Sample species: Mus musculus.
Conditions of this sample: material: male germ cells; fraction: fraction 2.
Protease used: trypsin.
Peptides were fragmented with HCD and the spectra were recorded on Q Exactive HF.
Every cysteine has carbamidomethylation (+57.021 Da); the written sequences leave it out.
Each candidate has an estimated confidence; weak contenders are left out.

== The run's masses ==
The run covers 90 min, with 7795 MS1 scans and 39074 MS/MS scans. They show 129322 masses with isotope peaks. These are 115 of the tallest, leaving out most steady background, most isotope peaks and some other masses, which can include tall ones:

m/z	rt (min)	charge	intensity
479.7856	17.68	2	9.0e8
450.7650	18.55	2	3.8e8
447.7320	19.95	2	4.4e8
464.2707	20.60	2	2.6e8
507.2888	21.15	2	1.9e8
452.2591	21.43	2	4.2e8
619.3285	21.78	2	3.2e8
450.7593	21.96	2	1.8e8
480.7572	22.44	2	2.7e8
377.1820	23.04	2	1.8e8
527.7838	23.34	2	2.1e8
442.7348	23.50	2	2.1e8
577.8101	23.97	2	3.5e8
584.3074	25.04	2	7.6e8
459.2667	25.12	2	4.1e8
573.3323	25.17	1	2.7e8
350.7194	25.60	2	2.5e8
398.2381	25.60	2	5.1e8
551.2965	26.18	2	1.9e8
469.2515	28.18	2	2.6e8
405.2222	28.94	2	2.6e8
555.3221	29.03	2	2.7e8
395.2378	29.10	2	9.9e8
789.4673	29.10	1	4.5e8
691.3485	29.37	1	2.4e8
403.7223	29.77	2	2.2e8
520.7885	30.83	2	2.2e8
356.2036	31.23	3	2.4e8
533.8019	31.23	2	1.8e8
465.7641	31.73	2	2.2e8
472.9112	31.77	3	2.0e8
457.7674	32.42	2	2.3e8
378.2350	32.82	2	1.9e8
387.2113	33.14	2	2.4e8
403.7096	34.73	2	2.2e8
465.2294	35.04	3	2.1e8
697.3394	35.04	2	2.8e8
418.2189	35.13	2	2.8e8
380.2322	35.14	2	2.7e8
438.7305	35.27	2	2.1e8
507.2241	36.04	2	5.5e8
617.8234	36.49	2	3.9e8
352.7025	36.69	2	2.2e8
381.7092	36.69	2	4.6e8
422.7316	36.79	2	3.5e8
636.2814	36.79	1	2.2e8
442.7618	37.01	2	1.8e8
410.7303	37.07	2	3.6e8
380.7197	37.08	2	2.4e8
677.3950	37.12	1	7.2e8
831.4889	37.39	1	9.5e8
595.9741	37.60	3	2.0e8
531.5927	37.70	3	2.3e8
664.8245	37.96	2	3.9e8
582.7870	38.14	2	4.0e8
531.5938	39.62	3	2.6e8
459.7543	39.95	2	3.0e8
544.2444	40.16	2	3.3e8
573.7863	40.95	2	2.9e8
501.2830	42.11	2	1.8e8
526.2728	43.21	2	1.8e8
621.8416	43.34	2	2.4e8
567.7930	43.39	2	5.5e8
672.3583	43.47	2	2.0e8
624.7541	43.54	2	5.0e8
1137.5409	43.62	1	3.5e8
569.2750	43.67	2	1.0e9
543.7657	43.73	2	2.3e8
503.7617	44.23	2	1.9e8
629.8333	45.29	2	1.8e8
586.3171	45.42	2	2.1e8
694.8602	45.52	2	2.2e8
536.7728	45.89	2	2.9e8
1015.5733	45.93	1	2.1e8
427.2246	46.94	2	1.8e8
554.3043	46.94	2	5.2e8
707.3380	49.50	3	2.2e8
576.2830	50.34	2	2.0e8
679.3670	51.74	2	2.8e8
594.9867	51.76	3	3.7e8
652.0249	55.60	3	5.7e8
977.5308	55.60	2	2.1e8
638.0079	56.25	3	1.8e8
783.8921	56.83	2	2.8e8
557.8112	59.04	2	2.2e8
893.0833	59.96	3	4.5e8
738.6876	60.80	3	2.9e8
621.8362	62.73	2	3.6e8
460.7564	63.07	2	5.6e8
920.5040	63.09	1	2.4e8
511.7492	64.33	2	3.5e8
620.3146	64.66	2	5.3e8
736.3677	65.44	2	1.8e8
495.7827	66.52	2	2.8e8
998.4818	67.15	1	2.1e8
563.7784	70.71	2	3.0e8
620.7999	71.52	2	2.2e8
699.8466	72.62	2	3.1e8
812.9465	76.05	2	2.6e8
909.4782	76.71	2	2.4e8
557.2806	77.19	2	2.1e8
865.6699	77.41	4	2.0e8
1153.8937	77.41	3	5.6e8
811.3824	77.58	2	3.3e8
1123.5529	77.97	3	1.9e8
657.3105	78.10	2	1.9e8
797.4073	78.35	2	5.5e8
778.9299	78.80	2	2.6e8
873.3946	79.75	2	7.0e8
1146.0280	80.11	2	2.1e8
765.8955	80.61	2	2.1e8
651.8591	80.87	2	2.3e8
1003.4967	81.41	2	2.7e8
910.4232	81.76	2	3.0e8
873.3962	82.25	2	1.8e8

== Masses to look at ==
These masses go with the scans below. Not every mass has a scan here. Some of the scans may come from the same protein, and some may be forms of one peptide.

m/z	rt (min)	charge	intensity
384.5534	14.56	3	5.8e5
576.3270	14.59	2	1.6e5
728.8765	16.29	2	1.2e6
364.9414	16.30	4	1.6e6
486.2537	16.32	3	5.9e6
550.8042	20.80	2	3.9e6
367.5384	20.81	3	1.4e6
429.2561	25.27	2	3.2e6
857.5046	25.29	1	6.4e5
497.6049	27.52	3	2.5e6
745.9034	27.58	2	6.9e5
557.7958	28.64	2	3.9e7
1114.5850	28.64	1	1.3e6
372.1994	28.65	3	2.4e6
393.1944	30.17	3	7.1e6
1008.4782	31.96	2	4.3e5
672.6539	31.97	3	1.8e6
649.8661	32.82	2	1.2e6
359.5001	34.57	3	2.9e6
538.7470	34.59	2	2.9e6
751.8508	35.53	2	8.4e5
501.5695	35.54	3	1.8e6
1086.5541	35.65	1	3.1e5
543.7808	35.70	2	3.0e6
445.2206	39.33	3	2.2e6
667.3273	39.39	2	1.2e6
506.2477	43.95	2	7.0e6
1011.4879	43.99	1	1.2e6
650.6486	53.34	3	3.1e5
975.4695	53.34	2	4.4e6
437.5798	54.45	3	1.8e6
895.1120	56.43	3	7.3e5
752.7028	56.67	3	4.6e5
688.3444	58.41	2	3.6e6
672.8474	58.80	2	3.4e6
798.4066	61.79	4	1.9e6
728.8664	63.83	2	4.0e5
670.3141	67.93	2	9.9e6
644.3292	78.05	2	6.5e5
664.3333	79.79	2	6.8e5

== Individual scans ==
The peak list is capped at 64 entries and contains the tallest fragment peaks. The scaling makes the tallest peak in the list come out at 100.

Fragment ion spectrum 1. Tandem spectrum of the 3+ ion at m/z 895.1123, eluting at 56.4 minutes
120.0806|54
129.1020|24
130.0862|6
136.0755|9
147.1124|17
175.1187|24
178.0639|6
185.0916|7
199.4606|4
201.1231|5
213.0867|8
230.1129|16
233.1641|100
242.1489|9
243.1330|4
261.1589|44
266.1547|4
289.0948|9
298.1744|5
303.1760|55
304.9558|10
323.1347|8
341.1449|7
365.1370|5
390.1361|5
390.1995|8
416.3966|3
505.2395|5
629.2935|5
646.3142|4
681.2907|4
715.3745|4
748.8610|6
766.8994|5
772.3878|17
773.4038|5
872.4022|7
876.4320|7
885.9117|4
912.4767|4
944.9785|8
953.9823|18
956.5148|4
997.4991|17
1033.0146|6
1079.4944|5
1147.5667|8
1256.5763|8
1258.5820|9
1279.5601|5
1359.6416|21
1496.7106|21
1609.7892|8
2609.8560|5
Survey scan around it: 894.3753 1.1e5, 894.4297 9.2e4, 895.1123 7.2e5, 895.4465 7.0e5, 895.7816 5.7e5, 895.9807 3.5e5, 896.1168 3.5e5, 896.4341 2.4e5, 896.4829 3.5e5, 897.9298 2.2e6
Sequences that fit: {"FIETQASPSILHTQTQEGPLSDQR": "99%"}
Assignments:
m/z 175.1187: y1+
m/z 303.1760: y2+
m/z 505.2395: y4+
m/z 715.3745: y6+
m/z 772.3878: y7+
m/z 1258.5820: y11+
m/z 1359.6416: y12+
m/z 1496.7106: y13+
m/z 748.8610: y13++
m/z 1609.7892: y14+
m/z 953.9823: y17++
m/z 997.4991: y18++
m/z 1033.0146: y19++
m/z 1147.5667: y21++
m/z 261.1589: b2+
m/z 390.1995: b3+
m/z 944.9785: y17-H2O++
m/z 233.1641: a2+
m/z 185.0916: internal SP
m/z 201.1231: internal SI
m/z 230.1129: internal TQ
m/z 243.1330: internal IE
m/z 298.1744: internal PSI
m/z 120.0806: immonium F

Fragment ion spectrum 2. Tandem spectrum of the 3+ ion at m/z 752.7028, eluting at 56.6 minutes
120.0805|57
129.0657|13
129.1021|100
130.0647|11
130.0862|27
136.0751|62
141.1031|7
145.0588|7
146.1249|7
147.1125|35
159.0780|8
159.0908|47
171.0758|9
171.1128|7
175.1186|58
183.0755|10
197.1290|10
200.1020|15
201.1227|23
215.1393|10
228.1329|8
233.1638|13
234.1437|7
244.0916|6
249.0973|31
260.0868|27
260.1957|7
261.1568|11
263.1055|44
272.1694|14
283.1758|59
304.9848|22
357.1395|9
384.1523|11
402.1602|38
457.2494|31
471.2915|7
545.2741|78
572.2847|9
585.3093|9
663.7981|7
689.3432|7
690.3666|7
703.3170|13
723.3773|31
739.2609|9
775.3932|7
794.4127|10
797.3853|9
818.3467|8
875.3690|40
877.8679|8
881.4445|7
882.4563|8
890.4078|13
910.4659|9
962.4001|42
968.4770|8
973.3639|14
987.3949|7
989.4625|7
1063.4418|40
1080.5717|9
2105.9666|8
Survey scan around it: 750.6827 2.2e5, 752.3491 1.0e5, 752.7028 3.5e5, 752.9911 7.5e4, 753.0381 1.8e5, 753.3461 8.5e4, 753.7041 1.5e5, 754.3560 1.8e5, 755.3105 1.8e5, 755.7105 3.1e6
Sequences that fit: {"AQTQRPN(deam)LIGLTSGDMDANPR": "95%"}
Assignments:
m/z 175.1186: y1+
m/z 272.1694: y2+
m/z 457.2494: y4+
m/z 572.2847: y5+
m/z 703.3170: y6+
m/z 818.3467: y7+
m/z 875.3690: y8+
m/z 962.4001: y9+
m/z 1063.4418: y10+
m/z 200.1020: b2+
m/z 585.3093: b5+
m/z 797.3853: b7+
m/z 910.4659: b8+
m/z 1080.5717: b10+
m/z 183.0755: b2-NH3+
m/z 260.0868: internal SGD

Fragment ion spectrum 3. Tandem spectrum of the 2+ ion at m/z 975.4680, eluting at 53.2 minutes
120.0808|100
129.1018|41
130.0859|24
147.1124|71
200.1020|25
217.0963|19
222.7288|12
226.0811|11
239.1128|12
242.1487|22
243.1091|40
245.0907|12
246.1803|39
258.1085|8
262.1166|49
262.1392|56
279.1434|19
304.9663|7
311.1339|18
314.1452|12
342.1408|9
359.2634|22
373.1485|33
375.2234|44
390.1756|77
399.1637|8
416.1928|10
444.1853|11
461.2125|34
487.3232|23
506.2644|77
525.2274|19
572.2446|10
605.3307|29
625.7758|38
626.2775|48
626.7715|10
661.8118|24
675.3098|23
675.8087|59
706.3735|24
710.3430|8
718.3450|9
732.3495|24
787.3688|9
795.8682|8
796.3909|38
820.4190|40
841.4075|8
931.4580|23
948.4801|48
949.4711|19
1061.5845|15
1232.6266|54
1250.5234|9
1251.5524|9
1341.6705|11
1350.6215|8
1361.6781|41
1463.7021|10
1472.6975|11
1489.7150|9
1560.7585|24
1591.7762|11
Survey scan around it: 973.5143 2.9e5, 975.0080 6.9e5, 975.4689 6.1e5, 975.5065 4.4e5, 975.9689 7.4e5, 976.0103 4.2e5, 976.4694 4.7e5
Sequences that fit: {"FNQAQEGNIQNTVMLDK": "99%"}
Assignments:
m/z 147.1124: y1+
m/z 262.1392: y2+
m/z 375.2234: y3+
m/z 506.2644: y4+
m/z 605.3307: y5+
m/z 706.3735: y6+
m/z 820.4190: y7+
m/z 948.4801: y8+
m/z 1232.6266: y11+
m/z 1361.6781: y12+
m/z 1489.7150: y13+
m/z 1560.7585: y14+
m/z 262.1166: b2+
m/z 390.1756: b3+
m/z 461.2125: b4+
m/z 129.1018: y1-H2O+
m/z 130.0859: y1-NH3+
m/z 931.4580: y8-NH3+
m/z 1472.6975: y13-NH3+
m/z 245.0907: b2-NH3+
m/z 373.1485: b3-NH3+
m/z 444.1853: b4-NH3+
m/z 572.2446: b5-NH3+
m/z 200.1020: internal QA
m/z 242.1487: internal IQ
m/z 243.1091: internal NQ
m/z 258.1085: internal QE
m/z 314.1452: internal NQA
m/z 120.0808: immonium F

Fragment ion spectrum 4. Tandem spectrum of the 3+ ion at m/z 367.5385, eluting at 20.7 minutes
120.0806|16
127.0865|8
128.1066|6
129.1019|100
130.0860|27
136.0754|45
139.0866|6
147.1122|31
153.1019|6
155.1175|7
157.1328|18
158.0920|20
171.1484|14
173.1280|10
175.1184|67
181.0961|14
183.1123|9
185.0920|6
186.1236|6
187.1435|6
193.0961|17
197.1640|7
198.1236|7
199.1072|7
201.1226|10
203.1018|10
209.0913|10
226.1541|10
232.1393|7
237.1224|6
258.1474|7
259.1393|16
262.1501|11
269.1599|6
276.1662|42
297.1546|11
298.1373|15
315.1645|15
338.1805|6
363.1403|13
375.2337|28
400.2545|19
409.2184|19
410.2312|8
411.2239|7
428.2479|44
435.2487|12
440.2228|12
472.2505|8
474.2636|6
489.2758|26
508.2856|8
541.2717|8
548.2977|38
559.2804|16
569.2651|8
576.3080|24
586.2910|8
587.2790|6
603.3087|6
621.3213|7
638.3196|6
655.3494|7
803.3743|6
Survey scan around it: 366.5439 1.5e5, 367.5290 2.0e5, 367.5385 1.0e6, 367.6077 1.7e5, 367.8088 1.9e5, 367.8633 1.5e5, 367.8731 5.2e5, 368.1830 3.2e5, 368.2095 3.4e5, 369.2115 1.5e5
Sequences that fit: {"KADLPSNVTR": "99%"}
Assignments:
m/z 175.1184: y1+
m/z 276.1662: y2+
m/z 375.2337: y3+
m/z 489.2758: y4+
m/z 576.3080: y5+
m/z 315.1645: b3+
m/z 428.2479: b4+
m/z 158.0920: y1-NH3+
m/z 259.1393: y2-NH3+
m/z 472.2505: y4-NH3+
m/z 559.2804: y5-NH3+
m/z 655.3494: y6-H2O+
m/z 183.1123: b2-NH3+
m/z 297.1546: b3-H2O+
m/z 298.1373: b3-NH3+
m/z 411.2239: b4-NH3+
m/z 400.2545: a4+

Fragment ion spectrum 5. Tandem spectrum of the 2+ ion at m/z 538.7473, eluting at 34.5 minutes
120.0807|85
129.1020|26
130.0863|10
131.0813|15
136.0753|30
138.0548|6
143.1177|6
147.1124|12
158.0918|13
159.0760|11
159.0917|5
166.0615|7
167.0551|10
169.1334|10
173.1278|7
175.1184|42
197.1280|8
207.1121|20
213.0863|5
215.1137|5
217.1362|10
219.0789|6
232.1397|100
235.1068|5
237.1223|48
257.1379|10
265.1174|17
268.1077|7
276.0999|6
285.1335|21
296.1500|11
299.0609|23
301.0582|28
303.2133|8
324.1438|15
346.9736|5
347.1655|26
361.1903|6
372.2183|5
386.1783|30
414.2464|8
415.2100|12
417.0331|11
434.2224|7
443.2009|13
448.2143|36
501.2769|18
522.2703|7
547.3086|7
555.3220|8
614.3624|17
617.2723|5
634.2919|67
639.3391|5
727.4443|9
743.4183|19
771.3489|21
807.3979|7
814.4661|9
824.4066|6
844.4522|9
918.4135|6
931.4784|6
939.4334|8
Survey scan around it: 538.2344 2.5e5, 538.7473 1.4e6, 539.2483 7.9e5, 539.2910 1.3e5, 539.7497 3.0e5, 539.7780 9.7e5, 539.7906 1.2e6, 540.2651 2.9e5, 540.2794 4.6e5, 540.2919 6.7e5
Sequences that fit: {"SAFHWTN(deam)GR": "99%"}
Assignments:
m/z 175.1184: y1+
m/z 232.1397: y2+
m/z 347.1655: y3+
m/z 448.2143: y4+
m/z 634.2919: y5+
m/z 771.3489: y6+
m/z 386.1783: y6++
m/z 918.4135: y7+
m/z 159.0760: b2+
m/z 443.2009: b4+
m/z 158.0918: y1-NH3+
m/z 215.1137: y2-NH3+
m/z 131.0813: a2+
m/z 415.2100: a4+
m/z 257.1379: internal FH-CO
m/z 285.1335: internal FH
m/z 296.1500: internal HW-CO
m/z 324.1438: internal HW
m/z 120.0807: immonium F
m/z 159.0917: immonium W

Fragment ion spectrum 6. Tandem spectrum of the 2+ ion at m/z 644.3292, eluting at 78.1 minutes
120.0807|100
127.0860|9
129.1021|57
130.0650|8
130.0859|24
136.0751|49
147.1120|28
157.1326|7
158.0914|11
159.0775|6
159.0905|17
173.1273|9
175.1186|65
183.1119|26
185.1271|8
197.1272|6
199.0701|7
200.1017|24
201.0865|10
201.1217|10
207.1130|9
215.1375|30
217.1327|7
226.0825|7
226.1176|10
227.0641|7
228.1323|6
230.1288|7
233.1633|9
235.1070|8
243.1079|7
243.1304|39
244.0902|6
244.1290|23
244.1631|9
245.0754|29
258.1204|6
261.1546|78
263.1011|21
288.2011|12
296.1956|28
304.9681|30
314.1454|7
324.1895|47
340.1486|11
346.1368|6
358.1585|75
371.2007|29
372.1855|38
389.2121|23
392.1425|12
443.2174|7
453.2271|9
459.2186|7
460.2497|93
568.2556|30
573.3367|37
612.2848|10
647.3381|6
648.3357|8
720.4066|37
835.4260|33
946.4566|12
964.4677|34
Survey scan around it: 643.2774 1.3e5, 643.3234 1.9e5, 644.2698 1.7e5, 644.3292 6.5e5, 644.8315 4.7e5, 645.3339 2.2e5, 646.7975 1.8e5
Sequences that fit: {"(pyro)-QVIEDFIAQNK": "99%"}
Assignments:
m/z 147.1120: y1+
m/z 261.1546: y2+
m/z 389.2121: y3+
m/z 460.2497: y4+
m/z 573.3367: y5+
m/z 720.4066: y6+
m/z 835.4260: y7+
m/z 964.4677: y8+
m/z 324.1895: b3+
m/z 453.2271: b4+
m/z 568.2556: b5+
m/z 129.1021: y1-H2O+
m/z 130.0859: y1-NH3+
m/z 244.1290: y2-NH3+
m/z 371.2007: y3-H2O+
m/z 372.1855: y3-NH3+
m/z 443.2174: y4-NH3+
m/z 946.4566: y8-H2O+
m/z 183.1119: a2+
m/z 296.1956: a3+
m/z 157.1326: internal IA-CO
m/z 185.1271: internal IA
m/z 200.1017: internal AQ
m/z 215.1375: internal IE-CO
m/z 227.0641: internal ED-H2O
m/z 235.1070: internal DF-CO
m/z 243.1079: internal QN
m/z 243.1304: internal IE
m/z 245.0754: internal ED
m/z 263.1011: internal DF
m/z 314.1454: internal AQN
m/z 340.1486: internal IED-H2O
m/z 358.1585: internal IED
m/z 392.1425: internal EDF
m/z 120.0807: immonium F

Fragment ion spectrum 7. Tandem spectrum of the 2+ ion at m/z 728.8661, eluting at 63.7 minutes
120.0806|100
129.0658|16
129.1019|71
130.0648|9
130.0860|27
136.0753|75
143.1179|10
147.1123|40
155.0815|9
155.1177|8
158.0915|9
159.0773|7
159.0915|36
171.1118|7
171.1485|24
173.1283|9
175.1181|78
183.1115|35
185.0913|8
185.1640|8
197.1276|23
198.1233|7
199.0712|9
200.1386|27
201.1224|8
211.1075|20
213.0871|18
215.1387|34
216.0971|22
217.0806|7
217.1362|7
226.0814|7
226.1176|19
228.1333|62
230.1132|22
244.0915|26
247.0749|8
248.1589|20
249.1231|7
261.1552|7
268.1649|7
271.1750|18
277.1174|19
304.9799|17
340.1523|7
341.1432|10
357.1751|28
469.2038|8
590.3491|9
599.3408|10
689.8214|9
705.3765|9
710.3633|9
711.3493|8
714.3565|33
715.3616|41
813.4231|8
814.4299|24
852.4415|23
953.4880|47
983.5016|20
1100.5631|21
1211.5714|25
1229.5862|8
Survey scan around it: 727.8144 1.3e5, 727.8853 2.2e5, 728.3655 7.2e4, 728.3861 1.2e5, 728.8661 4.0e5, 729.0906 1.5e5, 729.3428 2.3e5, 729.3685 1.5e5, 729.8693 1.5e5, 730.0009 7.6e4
Sequences that fit: {"LNEFTFDTQITK": "99%"}
Assignments:
m/z 147.1123: y1+
m/z 248.1589: y2+
m/z 590.3491: y5+
m/z 705.3765: y6+
m/z 852.4415: y7+
m/z 953.4880: y8+
m/z 1100.5631: y9+
m/z 1229.5862: y10+
m/z 228.1333: b2+
m/z 357.1751: b3+
m/z 129.1019: y1-H2O+
m/z 130.0860: y1-NH3+
m/z 211.1075: b2-NH3+
m/z 340.1523: b3-NH3+
m/z 200.1386: a2+
m/z 120.0806: immonium F

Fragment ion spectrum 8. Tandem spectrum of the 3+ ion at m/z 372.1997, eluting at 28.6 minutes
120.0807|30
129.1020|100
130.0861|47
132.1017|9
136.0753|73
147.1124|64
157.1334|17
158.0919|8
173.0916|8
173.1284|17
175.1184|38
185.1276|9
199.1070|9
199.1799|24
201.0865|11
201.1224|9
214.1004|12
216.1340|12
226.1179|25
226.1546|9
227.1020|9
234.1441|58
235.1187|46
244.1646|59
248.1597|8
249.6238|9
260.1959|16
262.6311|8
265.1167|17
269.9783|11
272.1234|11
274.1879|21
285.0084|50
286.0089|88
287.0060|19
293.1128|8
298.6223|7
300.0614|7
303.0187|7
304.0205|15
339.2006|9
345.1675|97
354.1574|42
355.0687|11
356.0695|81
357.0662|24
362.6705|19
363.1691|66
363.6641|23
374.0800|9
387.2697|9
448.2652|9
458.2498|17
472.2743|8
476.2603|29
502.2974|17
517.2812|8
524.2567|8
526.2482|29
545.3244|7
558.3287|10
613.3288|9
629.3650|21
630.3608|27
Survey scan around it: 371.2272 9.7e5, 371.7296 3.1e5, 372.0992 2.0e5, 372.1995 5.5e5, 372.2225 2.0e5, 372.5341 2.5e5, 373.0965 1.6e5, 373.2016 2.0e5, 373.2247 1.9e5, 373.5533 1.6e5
Sequences that fit: {"HPQLLYESK": "99%"}
Assignments:
m/z 147.1124: y1+
m/z 234.1441: y2+
m/z 526.2482: y4+
m/z 235.1187: b2+
m/z 476.2603: b4+
m/z 129.1020: y1-H2O+
m/z 130.0861: y1-NH3+
m/z 216.1340: y2-H2O+
m/z 173.0916: y3-H2O++
m/z 345.1675: b3-H2O+
m/z 458.2498: b4-H2O+
m/z 448.2652: a4+
m/z 339.2006: internal PQL
m/z 136.0753: immonium Y

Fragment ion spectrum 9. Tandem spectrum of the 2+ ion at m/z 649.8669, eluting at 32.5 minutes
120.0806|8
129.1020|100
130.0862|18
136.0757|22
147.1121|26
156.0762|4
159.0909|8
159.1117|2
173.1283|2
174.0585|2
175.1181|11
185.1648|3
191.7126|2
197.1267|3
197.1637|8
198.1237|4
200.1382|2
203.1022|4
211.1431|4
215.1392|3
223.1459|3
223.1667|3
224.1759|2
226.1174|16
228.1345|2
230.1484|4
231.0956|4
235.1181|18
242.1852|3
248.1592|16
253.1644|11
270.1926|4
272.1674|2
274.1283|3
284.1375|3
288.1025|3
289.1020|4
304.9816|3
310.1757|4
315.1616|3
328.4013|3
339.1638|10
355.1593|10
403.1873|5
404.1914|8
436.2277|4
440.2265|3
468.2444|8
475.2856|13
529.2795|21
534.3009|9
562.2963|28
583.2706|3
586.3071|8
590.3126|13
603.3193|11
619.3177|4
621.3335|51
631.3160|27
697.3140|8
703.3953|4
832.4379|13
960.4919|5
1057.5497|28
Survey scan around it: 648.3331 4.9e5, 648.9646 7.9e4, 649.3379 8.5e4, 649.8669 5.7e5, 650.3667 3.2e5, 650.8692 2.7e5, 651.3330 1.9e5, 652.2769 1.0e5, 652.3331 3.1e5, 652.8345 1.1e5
Sequences that fit: {"KIPQELN(deam)NITK": "98%"}
Assignments:
m/z 147.1121: y1+
m/z 248.1592: y2+
m/z 475.2856: y4+
m/z 590.3126: y5+
m/z 703.3953: y6+
m/z 832.4379: y7+
m/z 960.4919: y8+
m/z 1057.5497: y9+
m/z 529.2795: y9++
m/z 242.1852: b2+
m/z 129.1020: y1-H2O+
m/z 130.0862: y1-NH3+
m/z 230.1484: y2-H2O+
m/z 224.1759: b2-H2O+
m/z 355.1593: internal PQE
m/z 468.2444: internal IPQE
m/z 583.2706: internal PQELN(deam)
m/z 697.3140: internal PQELN(deam)N

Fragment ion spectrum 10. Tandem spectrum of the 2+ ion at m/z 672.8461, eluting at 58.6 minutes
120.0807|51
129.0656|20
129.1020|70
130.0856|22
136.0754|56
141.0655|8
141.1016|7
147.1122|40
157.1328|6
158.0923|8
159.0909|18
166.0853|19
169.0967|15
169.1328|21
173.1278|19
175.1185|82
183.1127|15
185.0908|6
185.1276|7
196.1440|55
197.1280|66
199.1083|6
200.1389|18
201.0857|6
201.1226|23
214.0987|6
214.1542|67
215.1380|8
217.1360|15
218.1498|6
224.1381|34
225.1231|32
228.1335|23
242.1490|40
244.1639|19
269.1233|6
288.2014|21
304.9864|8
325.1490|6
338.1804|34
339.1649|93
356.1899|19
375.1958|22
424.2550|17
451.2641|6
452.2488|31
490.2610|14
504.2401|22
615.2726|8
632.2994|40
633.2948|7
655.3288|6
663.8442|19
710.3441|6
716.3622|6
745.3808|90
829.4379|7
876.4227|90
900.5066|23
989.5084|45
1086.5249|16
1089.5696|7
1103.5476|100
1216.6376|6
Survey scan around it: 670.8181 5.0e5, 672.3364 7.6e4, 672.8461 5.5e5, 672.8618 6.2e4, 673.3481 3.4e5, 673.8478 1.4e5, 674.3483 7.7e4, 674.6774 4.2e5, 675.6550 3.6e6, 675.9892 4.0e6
Sequences that fit: {"QLNLMLQEAER": "99%"}
Assignments:
m/z 175.1185: y1+
m/z 375.1958: y3+
m/z 504.2401: y4+
m/z 632.2994: y5+
m/z 745.3808: y6+
m/z 876.4227: y7+
m/z 989.5084: y8+
m/z 1103.5476: y9+
m/z 1216.6376: y10+
m/z 242.1490: b2+
m/z 356.1899: b3+
m/z 158.0923: y1-NH3+
m/z 615.2726: y5-NH3+
m/z 1086.5249: y9-NH3+
m/z 224.1381: b2-H2O+
m/z 225.1231: b2-NH3+
m/z 338.1804: b3-H2O+
m/z 339.1649: b3-NH3+
m/z 451.2641: b4-H2O+
m/z 452.2488: b4-NH3+
m/z 214.1542: a2+
m/z 663.8442: precursor-H2O++
m/z 200.1389: internal LN-CO
m/z 201.0857: internal EA
m/z 228.1335: internal LN

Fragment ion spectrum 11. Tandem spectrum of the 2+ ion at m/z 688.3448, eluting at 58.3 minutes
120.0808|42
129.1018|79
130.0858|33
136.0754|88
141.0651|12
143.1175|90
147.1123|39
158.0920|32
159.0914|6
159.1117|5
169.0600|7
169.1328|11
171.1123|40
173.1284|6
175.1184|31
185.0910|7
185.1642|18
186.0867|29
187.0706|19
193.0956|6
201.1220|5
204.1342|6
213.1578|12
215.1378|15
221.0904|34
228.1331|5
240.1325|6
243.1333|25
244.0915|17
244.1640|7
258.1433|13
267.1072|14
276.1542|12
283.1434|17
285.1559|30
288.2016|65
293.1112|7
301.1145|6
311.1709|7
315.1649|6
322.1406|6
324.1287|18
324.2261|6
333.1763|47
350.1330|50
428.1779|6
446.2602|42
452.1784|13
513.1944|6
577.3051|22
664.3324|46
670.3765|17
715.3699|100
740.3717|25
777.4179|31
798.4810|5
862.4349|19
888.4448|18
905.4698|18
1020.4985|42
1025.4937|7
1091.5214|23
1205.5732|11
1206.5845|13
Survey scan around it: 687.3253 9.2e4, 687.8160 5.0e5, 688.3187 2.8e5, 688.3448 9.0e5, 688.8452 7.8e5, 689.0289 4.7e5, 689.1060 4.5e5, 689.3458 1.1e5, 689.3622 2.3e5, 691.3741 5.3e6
Sequences that fit: {"GLNADQLSMLGEK": "99%"}
Assignments:
m/z 147.1123: y1+
m/z 276.1542: y2+
m/z 333.1763: y3+
m/z 446.2602: y4+
m/z 577.3051: y5+
m/z 664.3324: y6+
m/z 777.4179: y7+
m/z 905.4698: y8+
m/z 1020.4985: y9+
m/z 1205.5732: y11+
m/z 171.1123: b2+
m/z 285.1559: b3+
m/z 129.1018: y1-H2O+
m/z 130.0858: y1-NH3+
m/z 258.1433: y2-H2O+
m/z 315.1649: y3-H2O+
m/z 888.4448: y8-NH3+
m/z 143.1175: a2+
m/z 301.1145: internal NAD
m/z 1206.5845: y11+ iso1
Likely co-fragmented peptide: YGEYFPGTGDLR, 2+, precursor 687.82. Ions: y1+ 175.1184, b2+ 221.0904, y2+ 288.2016, b3+ 350.1330, b4+ 513.1944, y7+ 715.3699, y8+ 862.4349

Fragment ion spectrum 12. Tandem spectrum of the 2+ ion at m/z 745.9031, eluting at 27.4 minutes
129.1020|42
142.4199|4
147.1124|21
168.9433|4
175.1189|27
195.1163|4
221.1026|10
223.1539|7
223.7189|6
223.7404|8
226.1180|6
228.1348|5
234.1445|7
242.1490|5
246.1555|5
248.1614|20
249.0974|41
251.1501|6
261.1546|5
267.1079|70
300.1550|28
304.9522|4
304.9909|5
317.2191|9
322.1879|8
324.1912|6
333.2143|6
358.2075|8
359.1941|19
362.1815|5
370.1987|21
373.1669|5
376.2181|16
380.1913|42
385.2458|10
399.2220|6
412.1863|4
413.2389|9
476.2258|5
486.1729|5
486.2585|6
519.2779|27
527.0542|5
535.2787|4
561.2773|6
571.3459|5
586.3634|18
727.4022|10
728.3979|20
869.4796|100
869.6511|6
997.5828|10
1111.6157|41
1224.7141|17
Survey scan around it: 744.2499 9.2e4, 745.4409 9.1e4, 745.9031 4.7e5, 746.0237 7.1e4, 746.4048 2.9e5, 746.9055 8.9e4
Sequences that fit: {"EHINKPADVIQAR": "99%"}
Assignments:
m/z 175.1189: y1+
m/z 246.1555: y2+
m/z 586.3634: y5+
m/z 869.4796: y8+
m/z 997.5828: y9+
m/z 1111.6157: y10+
m/z 1224.7141: y11+
m/z 267.1079: b2+
m/z 380.1913: b3+
m/z 249.0974: b2-H2O+
m/z 362.1815: b3-H2O+
m/z 476.2258: b4-H2O+
m/z 223.1539: internal HI-CO
m/z 228.1348: internal IN
m/z 242.1490: internal IQ
m/z 251.1501: internal HI
m/z 399.2220: internal ADVI

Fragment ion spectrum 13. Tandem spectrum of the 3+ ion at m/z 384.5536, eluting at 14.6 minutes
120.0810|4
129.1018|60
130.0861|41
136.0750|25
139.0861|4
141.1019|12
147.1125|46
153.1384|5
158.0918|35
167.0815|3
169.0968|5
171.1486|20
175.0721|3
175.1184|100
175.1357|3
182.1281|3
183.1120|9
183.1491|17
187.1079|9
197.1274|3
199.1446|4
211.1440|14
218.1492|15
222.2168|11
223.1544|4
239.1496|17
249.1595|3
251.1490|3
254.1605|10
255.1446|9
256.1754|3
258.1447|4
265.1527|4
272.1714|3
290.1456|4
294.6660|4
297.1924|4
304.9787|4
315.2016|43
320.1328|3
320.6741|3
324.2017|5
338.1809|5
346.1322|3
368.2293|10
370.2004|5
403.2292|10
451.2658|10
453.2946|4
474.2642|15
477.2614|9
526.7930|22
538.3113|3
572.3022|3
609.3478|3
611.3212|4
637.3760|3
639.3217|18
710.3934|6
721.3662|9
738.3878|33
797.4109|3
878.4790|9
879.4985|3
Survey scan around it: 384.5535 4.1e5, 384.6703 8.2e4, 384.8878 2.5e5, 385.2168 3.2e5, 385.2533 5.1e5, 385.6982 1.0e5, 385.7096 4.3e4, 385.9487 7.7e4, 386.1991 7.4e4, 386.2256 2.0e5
Sequences that fit: {"VVRPQGAEPAK": "99%"}
Assignments:
m/z 147.1125: y1+
m/z 218.1492: y2+
m/z 315.2016: y3+
m/z 258.1447: y5++
m/z 572.3022: y6+
m/z 797.4109: y8+
m/z 477.2614: y9++
m/z 526.7930: y10++
m/z 199.1446: b2+
m/z 637.3760: b6+
m/z 129.1018: y1-H2O+
m/z 130.0861: y1-NH3+
m/z 297.1924: y3-H2O+
m/z 171.1486: a2+

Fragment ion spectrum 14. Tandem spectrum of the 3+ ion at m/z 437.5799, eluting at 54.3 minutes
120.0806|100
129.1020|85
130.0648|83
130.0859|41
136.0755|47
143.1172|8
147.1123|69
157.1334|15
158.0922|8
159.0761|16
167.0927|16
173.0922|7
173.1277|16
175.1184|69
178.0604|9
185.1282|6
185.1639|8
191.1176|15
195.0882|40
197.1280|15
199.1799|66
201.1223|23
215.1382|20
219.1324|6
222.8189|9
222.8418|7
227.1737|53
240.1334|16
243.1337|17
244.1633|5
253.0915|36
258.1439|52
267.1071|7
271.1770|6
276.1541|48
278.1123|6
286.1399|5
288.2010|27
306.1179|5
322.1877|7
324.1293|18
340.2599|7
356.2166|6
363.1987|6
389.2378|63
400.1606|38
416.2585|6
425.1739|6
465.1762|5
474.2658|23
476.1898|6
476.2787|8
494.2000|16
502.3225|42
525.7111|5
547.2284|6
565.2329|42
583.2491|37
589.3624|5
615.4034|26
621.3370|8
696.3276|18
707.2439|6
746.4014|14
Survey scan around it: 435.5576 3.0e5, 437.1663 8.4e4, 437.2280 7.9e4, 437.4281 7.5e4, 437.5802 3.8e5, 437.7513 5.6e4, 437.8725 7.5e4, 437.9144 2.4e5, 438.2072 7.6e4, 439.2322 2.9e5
Sequences that fit: {"GHETSALLILEK": "99%"}
Assignments:
m/z 147.1123: y1+
m/z 276.1541: y2+
m/z 389.2378: y3+
m/z 502.3225: y4+
m/z 615.4034: y5+
m/z 195.0882: b2+
m/z 324.1293: b3+
m/z 425.1739: b4+
m/z 583.2491: b6+
m/z 696.3276: b7+
m/z 129.1020: y1-H2O+
m/z 130.0859: y1-NH3+
m/z 258.1439: y2-H2O+
m/z 306.1179: b3-H2O+
m/z 494.2000: b5-H2O+
m/z 565.2329: b6-H2O+
m/z 167.0927: a2+
m/z 340.2599: internal LLI
m/z 356.2166: internal ILE

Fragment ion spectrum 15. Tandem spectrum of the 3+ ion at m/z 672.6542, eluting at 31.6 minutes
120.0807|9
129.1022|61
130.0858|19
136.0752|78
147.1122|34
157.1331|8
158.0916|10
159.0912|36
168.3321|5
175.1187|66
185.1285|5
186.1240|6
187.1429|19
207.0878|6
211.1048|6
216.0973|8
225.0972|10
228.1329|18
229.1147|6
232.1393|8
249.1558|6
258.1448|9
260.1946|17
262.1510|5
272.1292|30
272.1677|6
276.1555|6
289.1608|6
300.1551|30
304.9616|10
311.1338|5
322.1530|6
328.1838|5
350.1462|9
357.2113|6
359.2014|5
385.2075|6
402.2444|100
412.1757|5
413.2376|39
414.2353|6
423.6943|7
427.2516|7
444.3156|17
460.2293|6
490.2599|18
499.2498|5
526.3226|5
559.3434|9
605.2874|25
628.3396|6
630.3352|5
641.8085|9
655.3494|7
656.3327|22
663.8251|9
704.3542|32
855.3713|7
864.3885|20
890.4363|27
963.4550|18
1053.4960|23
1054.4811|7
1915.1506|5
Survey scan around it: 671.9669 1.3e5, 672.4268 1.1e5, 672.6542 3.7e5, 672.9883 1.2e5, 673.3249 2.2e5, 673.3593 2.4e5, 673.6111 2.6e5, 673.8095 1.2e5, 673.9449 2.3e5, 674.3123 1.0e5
Sequences that fit: {"HKEPSGGGGGVYWVDSQQK": "90%"}
Assignments:
m/z 147.1122: y1+
m/z 490.2599: y4+
m/z 605.2874: y5+
m/z 704.3542: y6+
m/z 890.4363: y7+
m/z 1053.4960: y8+
m/z 864.3885: b10+
m/z 963.4550: b11+
m/z 129.1022: y1-H2O+
m/z 130.0858: y1-NH3+
m/z 258.1448: y2-NH3+
m/z 423.6943: b10-H2O++
m/z 136.0752: immonium Y
m/z 159.0912: immonium W

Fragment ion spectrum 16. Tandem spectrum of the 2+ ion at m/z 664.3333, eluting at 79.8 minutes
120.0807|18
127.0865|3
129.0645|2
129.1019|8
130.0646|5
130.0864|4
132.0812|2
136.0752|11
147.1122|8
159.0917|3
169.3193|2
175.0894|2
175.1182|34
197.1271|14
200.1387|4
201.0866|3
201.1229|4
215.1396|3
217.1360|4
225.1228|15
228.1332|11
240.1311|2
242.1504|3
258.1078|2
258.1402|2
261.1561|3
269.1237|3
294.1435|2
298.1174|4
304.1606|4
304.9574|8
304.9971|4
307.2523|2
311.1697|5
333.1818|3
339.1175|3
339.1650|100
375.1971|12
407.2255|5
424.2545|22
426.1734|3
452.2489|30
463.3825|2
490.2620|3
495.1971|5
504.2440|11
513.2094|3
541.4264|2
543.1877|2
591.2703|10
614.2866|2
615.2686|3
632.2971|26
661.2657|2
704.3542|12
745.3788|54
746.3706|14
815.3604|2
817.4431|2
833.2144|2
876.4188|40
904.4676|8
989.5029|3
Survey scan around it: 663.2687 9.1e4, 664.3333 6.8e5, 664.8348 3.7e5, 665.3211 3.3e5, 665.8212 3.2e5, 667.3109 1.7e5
Relative to scan 10, the neutral mass is about 17.03 Da lighter. Recurring here: that scan's y1+, y3+, y4+, y5+, y6+, y7+ and y8+. Moved by the same mass: that scan's b2+ to 225.1228, b3+ to 339.1650.
Sequences that fit: {"(pyro)-QLNLMLQEAER": "99%"}
Assignments:
m/z 175.1182: y1+
m/z 304.1606: y2+
m/z 375.1971: y3+
m/z 504.2440: y4+
m/z 632.2971: y5+
m/z 745.3788: y6+
m/z 876.4188: y7+
m/z 989.5029: y8+
m/z 225.1228: b2+
m/z 339.1650: b3+
m/z 452.2489: b4+
m/z 614.2866: y5-H2O+
m/z 615.2686: y5-NH3+
m/z 197.1271: a2+
m/z 311.1697: a3+
m/z 424.2545: a4+
m/z 200.1387: internal LN-CO
m/z 201.0866: internal EA
m/z 228.1332: internal LN
m/z 242.1504: internal LQ
m/z 258.1078: internal QE

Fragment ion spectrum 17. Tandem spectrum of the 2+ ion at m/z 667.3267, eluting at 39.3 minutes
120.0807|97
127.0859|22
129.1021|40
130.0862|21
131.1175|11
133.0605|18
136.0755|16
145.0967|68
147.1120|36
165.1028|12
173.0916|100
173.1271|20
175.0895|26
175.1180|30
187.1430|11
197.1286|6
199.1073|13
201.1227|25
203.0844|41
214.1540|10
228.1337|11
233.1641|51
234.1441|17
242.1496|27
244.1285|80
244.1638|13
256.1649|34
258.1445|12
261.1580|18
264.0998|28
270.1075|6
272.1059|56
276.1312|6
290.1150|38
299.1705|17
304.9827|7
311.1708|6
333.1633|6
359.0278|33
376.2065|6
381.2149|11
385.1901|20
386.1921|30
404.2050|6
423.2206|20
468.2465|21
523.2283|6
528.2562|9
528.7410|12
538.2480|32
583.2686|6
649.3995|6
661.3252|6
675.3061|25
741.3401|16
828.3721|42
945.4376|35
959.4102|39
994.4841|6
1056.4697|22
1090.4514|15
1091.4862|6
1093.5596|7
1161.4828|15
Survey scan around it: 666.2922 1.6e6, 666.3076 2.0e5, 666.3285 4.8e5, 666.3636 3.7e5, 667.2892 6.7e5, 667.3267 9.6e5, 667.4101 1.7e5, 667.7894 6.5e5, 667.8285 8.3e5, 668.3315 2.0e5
Sequences that fit: {"IFQGNVHN(deam)FEK": "99%"}
Assignments:
m/z 147.1120: y1+
m/z 423.2206: y3+
m/z 538.2480: y4+
m/z 675.3061: y5+
m/z 945.4376: y8+
m/z 261.1580: b2+
m/z 129.1021: y1-H2O+
m/z 130.0862: y1-NH3+
m/z 258.1445: y2-H2O+
m/z 1056.4697: y9-NH3+
m/z 528.7410: y9-NH3++
m/z 233.1641: a2+
m/z 120.0807: immonium F

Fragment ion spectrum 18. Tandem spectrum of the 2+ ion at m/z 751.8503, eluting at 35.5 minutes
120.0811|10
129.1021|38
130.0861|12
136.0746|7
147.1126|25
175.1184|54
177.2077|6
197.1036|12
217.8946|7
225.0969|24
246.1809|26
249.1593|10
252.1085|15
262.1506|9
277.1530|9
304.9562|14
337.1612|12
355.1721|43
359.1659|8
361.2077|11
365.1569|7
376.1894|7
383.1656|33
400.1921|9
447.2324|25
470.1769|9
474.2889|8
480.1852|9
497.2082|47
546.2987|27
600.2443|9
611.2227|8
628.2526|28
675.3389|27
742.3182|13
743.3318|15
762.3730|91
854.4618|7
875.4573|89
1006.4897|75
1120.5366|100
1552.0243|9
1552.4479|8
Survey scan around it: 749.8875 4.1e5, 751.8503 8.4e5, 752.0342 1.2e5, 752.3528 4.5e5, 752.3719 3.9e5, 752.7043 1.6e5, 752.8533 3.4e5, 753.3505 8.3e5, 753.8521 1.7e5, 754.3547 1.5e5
Sequences that fit: {"TGSHNMLSEVANSR": "99%"}
Assignments:
m/z 175.1184: y1+
m/z 262.1506: y2+
m/z 376.1894: y3+
m/z 447.2324: y4+
m/z 546.2987: y5+
m/z 675.3389: y6+
m/z 762.3730: y7+
m/z 875.4573: y8+
m/z 1006.4897: y9+
m/z 1120.5366: y10+
m/z 383.1656: b4+
m/z 497.2082: b5+
m/z 628.2526: b6+
m/z 359.1659: y3-NH3+
m/z 365.1569: b4-H2O+
m/z 480.1852: b5-NH3+
m/z 611.2227: b6-NH3+
m/z 355.1721: a4+
m/z 743.3318: precursor-NH3++
m/z 197.1036: internal SH-CO
m/z 225.0969: internal SH
m/z 252.1085: internal HN
m/z 470.1769: internal SHNM

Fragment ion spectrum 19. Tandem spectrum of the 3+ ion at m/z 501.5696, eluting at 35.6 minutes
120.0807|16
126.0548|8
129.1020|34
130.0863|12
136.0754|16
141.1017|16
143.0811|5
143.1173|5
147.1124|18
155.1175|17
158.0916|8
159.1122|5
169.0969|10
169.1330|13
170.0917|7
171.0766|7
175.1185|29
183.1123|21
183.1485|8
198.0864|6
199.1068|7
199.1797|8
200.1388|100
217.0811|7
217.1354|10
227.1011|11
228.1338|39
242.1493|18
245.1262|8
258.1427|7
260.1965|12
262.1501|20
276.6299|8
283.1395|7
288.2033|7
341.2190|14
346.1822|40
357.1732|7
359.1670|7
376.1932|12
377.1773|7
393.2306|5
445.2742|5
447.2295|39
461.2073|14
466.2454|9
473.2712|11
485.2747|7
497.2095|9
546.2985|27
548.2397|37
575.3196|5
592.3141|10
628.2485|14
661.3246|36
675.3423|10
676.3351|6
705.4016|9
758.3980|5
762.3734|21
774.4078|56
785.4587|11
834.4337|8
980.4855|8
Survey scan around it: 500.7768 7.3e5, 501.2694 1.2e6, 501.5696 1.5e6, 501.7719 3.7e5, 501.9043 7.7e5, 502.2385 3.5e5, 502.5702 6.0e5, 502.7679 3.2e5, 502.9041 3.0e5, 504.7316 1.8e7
Same neutral mass as scan 18, at another charge and at about the same time. Recurring here: scan 18's b6+, y1+, y2+, y3+, y4+, y5+, y6+ and y7+.
Sequences that fit: {"TGSHNMLSEVANSR": "99%"}
Assignments:
m/z 175.1185: y1+
m/z 262.1501: y2+
m/z 376.1932: y3+
m/z 447.2295: y4+
m/z 546.2985: y5+
m/z 675.3423: y6+
m/z 762.3734: y7+
m/z 497.2095: b5+
m/z 628.2485: b6+
m/z 158.0916: y1-NH3+
m/z 245.1262: y2-NH3+
m/z 359.1670: y3-NH3+
m/z 461.2073: internal MLSE

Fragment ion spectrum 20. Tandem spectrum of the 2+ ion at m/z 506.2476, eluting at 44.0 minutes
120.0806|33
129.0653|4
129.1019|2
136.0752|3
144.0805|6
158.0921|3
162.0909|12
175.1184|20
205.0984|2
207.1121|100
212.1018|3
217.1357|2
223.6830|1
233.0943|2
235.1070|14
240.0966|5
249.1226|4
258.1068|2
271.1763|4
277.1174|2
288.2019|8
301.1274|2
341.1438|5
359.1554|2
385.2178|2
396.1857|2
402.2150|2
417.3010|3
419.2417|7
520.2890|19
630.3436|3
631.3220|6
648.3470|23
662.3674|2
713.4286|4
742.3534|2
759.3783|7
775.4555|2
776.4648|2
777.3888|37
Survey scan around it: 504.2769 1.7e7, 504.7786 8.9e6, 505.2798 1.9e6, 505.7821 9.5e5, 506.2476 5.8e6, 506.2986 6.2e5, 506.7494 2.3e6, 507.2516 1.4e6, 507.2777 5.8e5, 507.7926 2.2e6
Sequences that fit: {"SFEQTMLR": "99%"}
Assignments:
m/z 175.1184: y1+
m/z 288.2019: y2+
m/z 419.2417: y3+
m/z 520.2890: y4+
m/z 648.3470: y5+
m/z 777.3888: y6+
m/z 235.1070: b2+
m/z 158.0921: y1-NH3+
m/z 271.1763: y2-NH3+
m/z 402.2150: y3-NH3+
m/z 631.3220: y5-NH3+
m/z 759.3783: y6-H2O+
m/z 207.1121: a2+
m/z 205.0984: internal TM-CO
m/z 233.0943: internal TM
m/z 240.0966: internal EQ-H2O
m/z 249.1226: internal FE-CO
m/z 258.1068: internal EQ
m/z 277.1174: internal FE
m/z 341.1438: internal EQT-H2O
m/z 359.1554: internal EQT
m/z 120.0806: immonium F

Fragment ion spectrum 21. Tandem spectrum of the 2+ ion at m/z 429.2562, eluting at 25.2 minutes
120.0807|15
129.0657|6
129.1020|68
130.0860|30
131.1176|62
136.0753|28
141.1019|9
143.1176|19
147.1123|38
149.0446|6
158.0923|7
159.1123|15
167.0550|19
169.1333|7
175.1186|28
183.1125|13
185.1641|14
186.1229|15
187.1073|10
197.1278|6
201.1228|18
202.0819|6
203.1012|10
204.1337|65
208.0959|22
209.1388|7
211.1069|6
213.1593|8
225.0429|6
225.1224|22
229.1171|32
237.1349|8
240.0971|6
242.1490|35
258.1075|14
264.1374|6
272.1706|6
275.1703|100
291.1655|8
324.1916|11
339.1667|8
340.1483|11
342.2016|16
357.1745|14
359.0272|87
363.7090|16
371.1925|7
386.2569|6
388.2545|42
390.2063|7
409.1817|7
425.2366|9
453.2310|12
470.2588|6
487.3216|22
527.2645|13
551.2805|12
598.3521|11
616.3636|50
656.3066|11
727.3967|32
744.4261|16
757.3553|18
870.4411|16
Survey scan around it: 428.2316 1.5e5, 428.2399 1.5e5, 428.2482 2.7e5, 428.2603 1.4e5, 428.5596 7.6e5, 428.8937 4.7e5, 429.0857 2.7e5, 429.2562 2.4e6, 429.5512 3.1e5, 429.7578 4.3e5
Sequences that fit: {"LQEVIAGK": "99%"}
Assignments:
m/z 147.1123: y1+
m/z 204.1337: y2+
m/z 275.1703: y3+
m/z 388.2545: y4+
m/z 487.3216: y5+
m/z 616.3636: y6+
m/z 744.4261: y7+
m/z 242.1490: b2+
m/z 371.1925: b3+
m/z 470.2588: b4+
m/z 129.1020: y1-H2O+
m/z 130.0860: y1-NH3+
m/z 186.1229: y2-H2O+
m/z 187.1073: y2-NH3+
m/z 598.3521: y6-H2O+
m/z 727.3967: y7-NH3+
m/z 363.7090: y7-H2O++
m/z 225.1224: b2-NH3+
m/z 453.2310: b4-NH3+
m/z 129.0657: internal AG
m/z 185.1641: internal VI-CO
m/z 201.1228: internal EV-CO
m/z 211.1069: internal EV-H2O
m/z 213.1593: internal VI
m/z 229.1171: internal EV
m/z 240.0971: internal QE-H2O
m/z 258.1075: internal QE
m/z 324.1916: internal EVI-H2O
m/z 339.1667: internal QEV-H2O
m/z 342.2016: internal EVI
m/z 357.1745: internal QEV
Likely co-fragmented peptide: INSVLTEHTNR, 3+, precursor 428.56. Ions: y1+ 175.1186, y3+ 390.2063, y4+ 527.2645, y5+ 656.3066, y6+ 757.3553, y7+ 870.4411

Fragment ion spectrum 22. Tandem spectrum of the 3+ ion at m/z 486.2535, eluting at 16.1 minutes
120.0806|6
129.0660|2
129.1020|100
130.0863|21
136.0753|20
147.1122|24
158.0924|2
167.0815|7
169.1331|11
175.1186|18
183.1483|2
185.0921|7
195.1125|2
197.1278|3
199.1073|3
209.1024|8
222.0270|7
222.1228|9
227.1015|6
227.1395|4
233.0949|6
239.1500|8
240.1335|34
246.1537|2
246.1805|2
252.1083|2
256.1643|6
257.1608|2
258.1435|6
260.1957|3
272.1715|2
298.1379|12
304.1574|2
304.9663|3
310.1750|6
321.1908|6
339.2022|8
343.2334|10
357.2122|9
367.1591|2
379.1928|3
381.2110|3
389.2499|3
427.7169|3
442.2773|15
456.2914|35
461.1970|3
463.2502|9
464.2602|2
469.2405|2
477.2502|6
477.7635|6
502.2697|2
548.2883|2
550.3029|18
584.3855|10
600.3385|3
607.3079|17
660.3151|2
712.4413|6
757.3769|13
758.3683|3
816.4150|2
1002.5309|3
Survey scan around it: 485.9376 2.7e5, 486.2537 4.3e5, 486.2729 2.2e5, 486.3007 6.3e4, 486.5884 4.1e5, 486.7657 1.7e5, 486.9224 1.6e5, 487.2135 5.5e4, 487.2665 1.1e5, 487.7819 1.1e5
Sequences that fit: {"KQQTLNHPEAYK": "90%"}
Assignments:
m/z 147.1122: y1+
m/z 310.1750: y2+
m/z 381.2110: y3+
m/z 607.3079: y5+
m/z 304.1574: y5++
m/z 257.1608: b2+
m/z 129.1020: y1-H2O+
m/z 130.0863: y1-NH3+
m/z 239.1500: b2-H2O+
m/z 240.1335: b2-NH3+
m/z 120.0806: b2-H2O++
m/z 469.2405: b4-NH3+
m/z 298.1379: internal PEA
m/z 136.0753: immonium Y

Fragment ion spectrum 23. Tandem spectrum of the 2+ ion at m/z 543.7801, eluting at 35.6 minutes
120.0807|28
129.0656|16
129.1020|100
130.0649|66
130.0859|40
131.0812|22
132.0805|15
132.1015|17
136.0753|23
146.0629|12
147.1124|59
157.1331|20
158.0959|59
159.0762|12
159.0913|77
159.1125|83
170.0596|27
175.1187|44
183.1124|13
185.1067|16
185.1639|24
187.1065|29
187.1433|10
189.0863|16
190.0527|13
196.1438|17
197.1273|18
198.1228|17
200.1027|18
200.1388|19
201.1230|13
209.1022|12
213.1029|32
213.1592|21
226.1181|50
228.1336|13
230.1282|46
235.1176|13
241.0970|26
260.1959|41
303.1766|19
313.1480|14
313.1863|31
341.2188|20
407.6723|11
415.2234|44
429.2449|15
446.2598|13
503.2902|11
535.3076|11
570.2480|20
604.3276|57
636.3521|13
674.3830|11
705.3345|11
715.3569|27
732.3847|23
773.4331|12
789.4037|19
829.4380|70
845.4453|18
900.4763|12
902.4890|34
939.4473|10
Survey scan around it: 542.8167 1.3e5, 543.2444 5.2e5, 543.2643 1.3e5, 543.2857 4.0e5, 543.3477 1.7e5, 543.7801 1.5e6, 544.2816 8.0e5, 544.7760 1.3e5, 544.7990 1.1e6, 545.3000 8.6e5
Sequences that fit: {"WAPQSAGELK": "99%"}
Assignments:
m/z 147.1124: y1+
m/z 260.1959: y2+
m/z 446.2598: y4+
m/z 604.3276: y6+
m/z 732.3847: y7+
m/z 829.4380: y8+
m/z 415.2234: y8++
m/z 900.4763: y9+
m/z 129.1020: y1-H2O+
m/z 130.0859: y1-NH3+
m/z 715.3569: y7-NH3+
m/z 230.1282: a2+
m/z 313.1480: internal PQS
m/z 570.2480: internal PQSAGE
m/z 159.0913: immonium W

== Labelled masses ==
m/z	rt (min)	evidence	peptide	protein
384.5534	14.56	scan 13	VVRPQGAEPAK	Camsap2
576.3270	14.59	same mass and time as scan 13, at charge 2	VVRPQGAEPAK	Camsap2
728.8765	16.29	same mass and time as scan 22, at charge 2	KQQTLNHPEAYK	Znf326
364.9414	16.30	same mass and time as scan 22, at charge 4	KQQTLNHPEAYK	Znf326
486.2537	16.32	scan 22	KQQTLNHPEAYK	Znf326
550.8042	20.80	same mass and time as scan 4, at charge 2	KADLPSNVTR	Prkdc
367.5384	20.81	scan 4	KADLPSNVTR	Prkdc
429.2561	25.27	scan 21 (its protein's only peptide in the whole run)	LQEVIAGK	Brms1l (rests on one peptide)
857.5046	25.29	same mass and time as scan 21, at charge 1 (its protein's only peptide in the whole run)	LQEVIAGK	Brms1l (rests on one peptide)
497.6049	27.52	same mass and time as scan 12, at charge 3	EHINKPADVIQAR	Dnajc16
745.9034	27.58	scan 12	EHINKPADVIQAR	Dnajc16
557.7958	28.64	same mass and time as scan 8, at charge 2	HPQLLYESK	Csnk1a1
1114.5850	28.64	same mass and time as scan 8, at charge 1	HPQLLYESK	Csnk1a1
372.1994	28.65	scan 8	HPQLLYESK	Csnk1a1
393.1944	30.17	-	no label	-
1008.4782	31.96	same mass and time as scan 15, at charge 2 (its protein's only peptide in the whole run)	HKEPSGGGGGVYWVDSQQK	Exosc3 (rests on one peptide)
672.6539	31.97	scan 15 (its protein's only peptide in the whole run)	HKEPSGGGGGVYWVDSQQK	Exosc3 (rests on one peptide)
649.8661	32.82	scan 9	KIPQELN(deam)NITK	Rbm27
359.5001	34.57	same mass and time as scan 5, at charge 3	SAFHWTN(deam)GR	Atad5
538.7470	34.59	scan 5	SAFHWTN(deam)GR	Atad5
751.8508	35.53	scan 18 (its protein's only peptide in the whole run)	TGSHNMLSEVANSR	Ppp1r12b (rests on one peptide)
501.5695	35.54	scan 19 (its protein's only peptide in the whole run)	TGSHNMLSEVANSR	Ppp1r12b (rests on one peptide)
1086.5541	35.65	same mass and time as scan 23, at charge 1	WAPQSAGELK	Atad5
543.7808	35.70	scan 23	WAPQSAGELK	Atad5
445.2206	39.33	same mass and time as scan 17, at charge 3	IFQGNVHN(deam)FEK	Snrnp40
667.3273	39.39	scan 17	IFQGNVHN(deam)FEK	Snrnp40
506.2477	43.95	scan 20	SFEQTMLR	Prkdc
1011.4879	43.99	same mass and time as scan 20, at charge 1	SFEQTMLR	Prkdc
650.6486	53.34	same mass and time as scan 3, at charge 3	FNQAQEGNIQNTVMLDK	Stat1
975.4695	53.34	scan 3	FNQAQEGNIQNTVMLDK	Stat1
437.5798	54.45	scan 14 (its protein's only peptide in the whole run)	GHETSALLILEK	Ankrd28 (rests on one peptide)
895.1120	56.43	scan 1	FIETQASPSILHTQTQEGPLSDQR	Prkdc
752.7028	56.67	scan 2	AQTQRPN(deam)LIGLTSGDMDANPR	Rbm27
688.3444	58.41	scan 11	GLNADQLSMLGEK	Stat1
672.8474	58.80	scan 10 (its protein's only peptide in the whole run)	QLNLMLQEAER	Pramel3b (rests on one peptide)
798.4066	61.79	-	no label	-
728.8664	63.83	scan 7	LNEFTFDTQITK	Prkdc
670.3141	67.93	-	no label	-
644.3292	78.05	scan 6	(pyro)-QVIEDFIAQNK	Dnajc16
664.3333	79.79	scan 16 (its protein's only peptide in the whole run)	(pyro)-QLNLMLQEAER	Pramel3b (rests on one peptide)

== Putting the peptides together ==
- Scans 1, 4, 7 and 20: 4 peptides of DNA-dependent protein kinase catalytic subunit (Prkdc, P97313). These scans cover residues 1804-1813, 1855-1866, 2602-2625 and 4015-4022 of its 4128 residues.
- Scans 2 and 9: 2 peptides of RNA-binding protein 27 (Rbm27, Q5SFM8). These scans cover residues 511-531 and 606-616 of its 1060 residues.
- Scans 3 and 11: 2 peptides of Signal transducer and activator of transcription 1 (Stat1, P42225). These scans cover residues 122-138 and 513-525 of its 749 residues.
- Scans 5 and 23: 2 peptides of ATPase family AAA domain-containing protein 5 (Atad5, Q4QY64). These scans cover residues 1657-1665 and 1682-1691 of its 1826 residues.
- Scans 6 and 12: 2 peptides of DnaJ homolog subfamily C member 16 (Dnajc16, Q80TN4). These scans cover residues 329-341 and 346-356 of its 772 residues.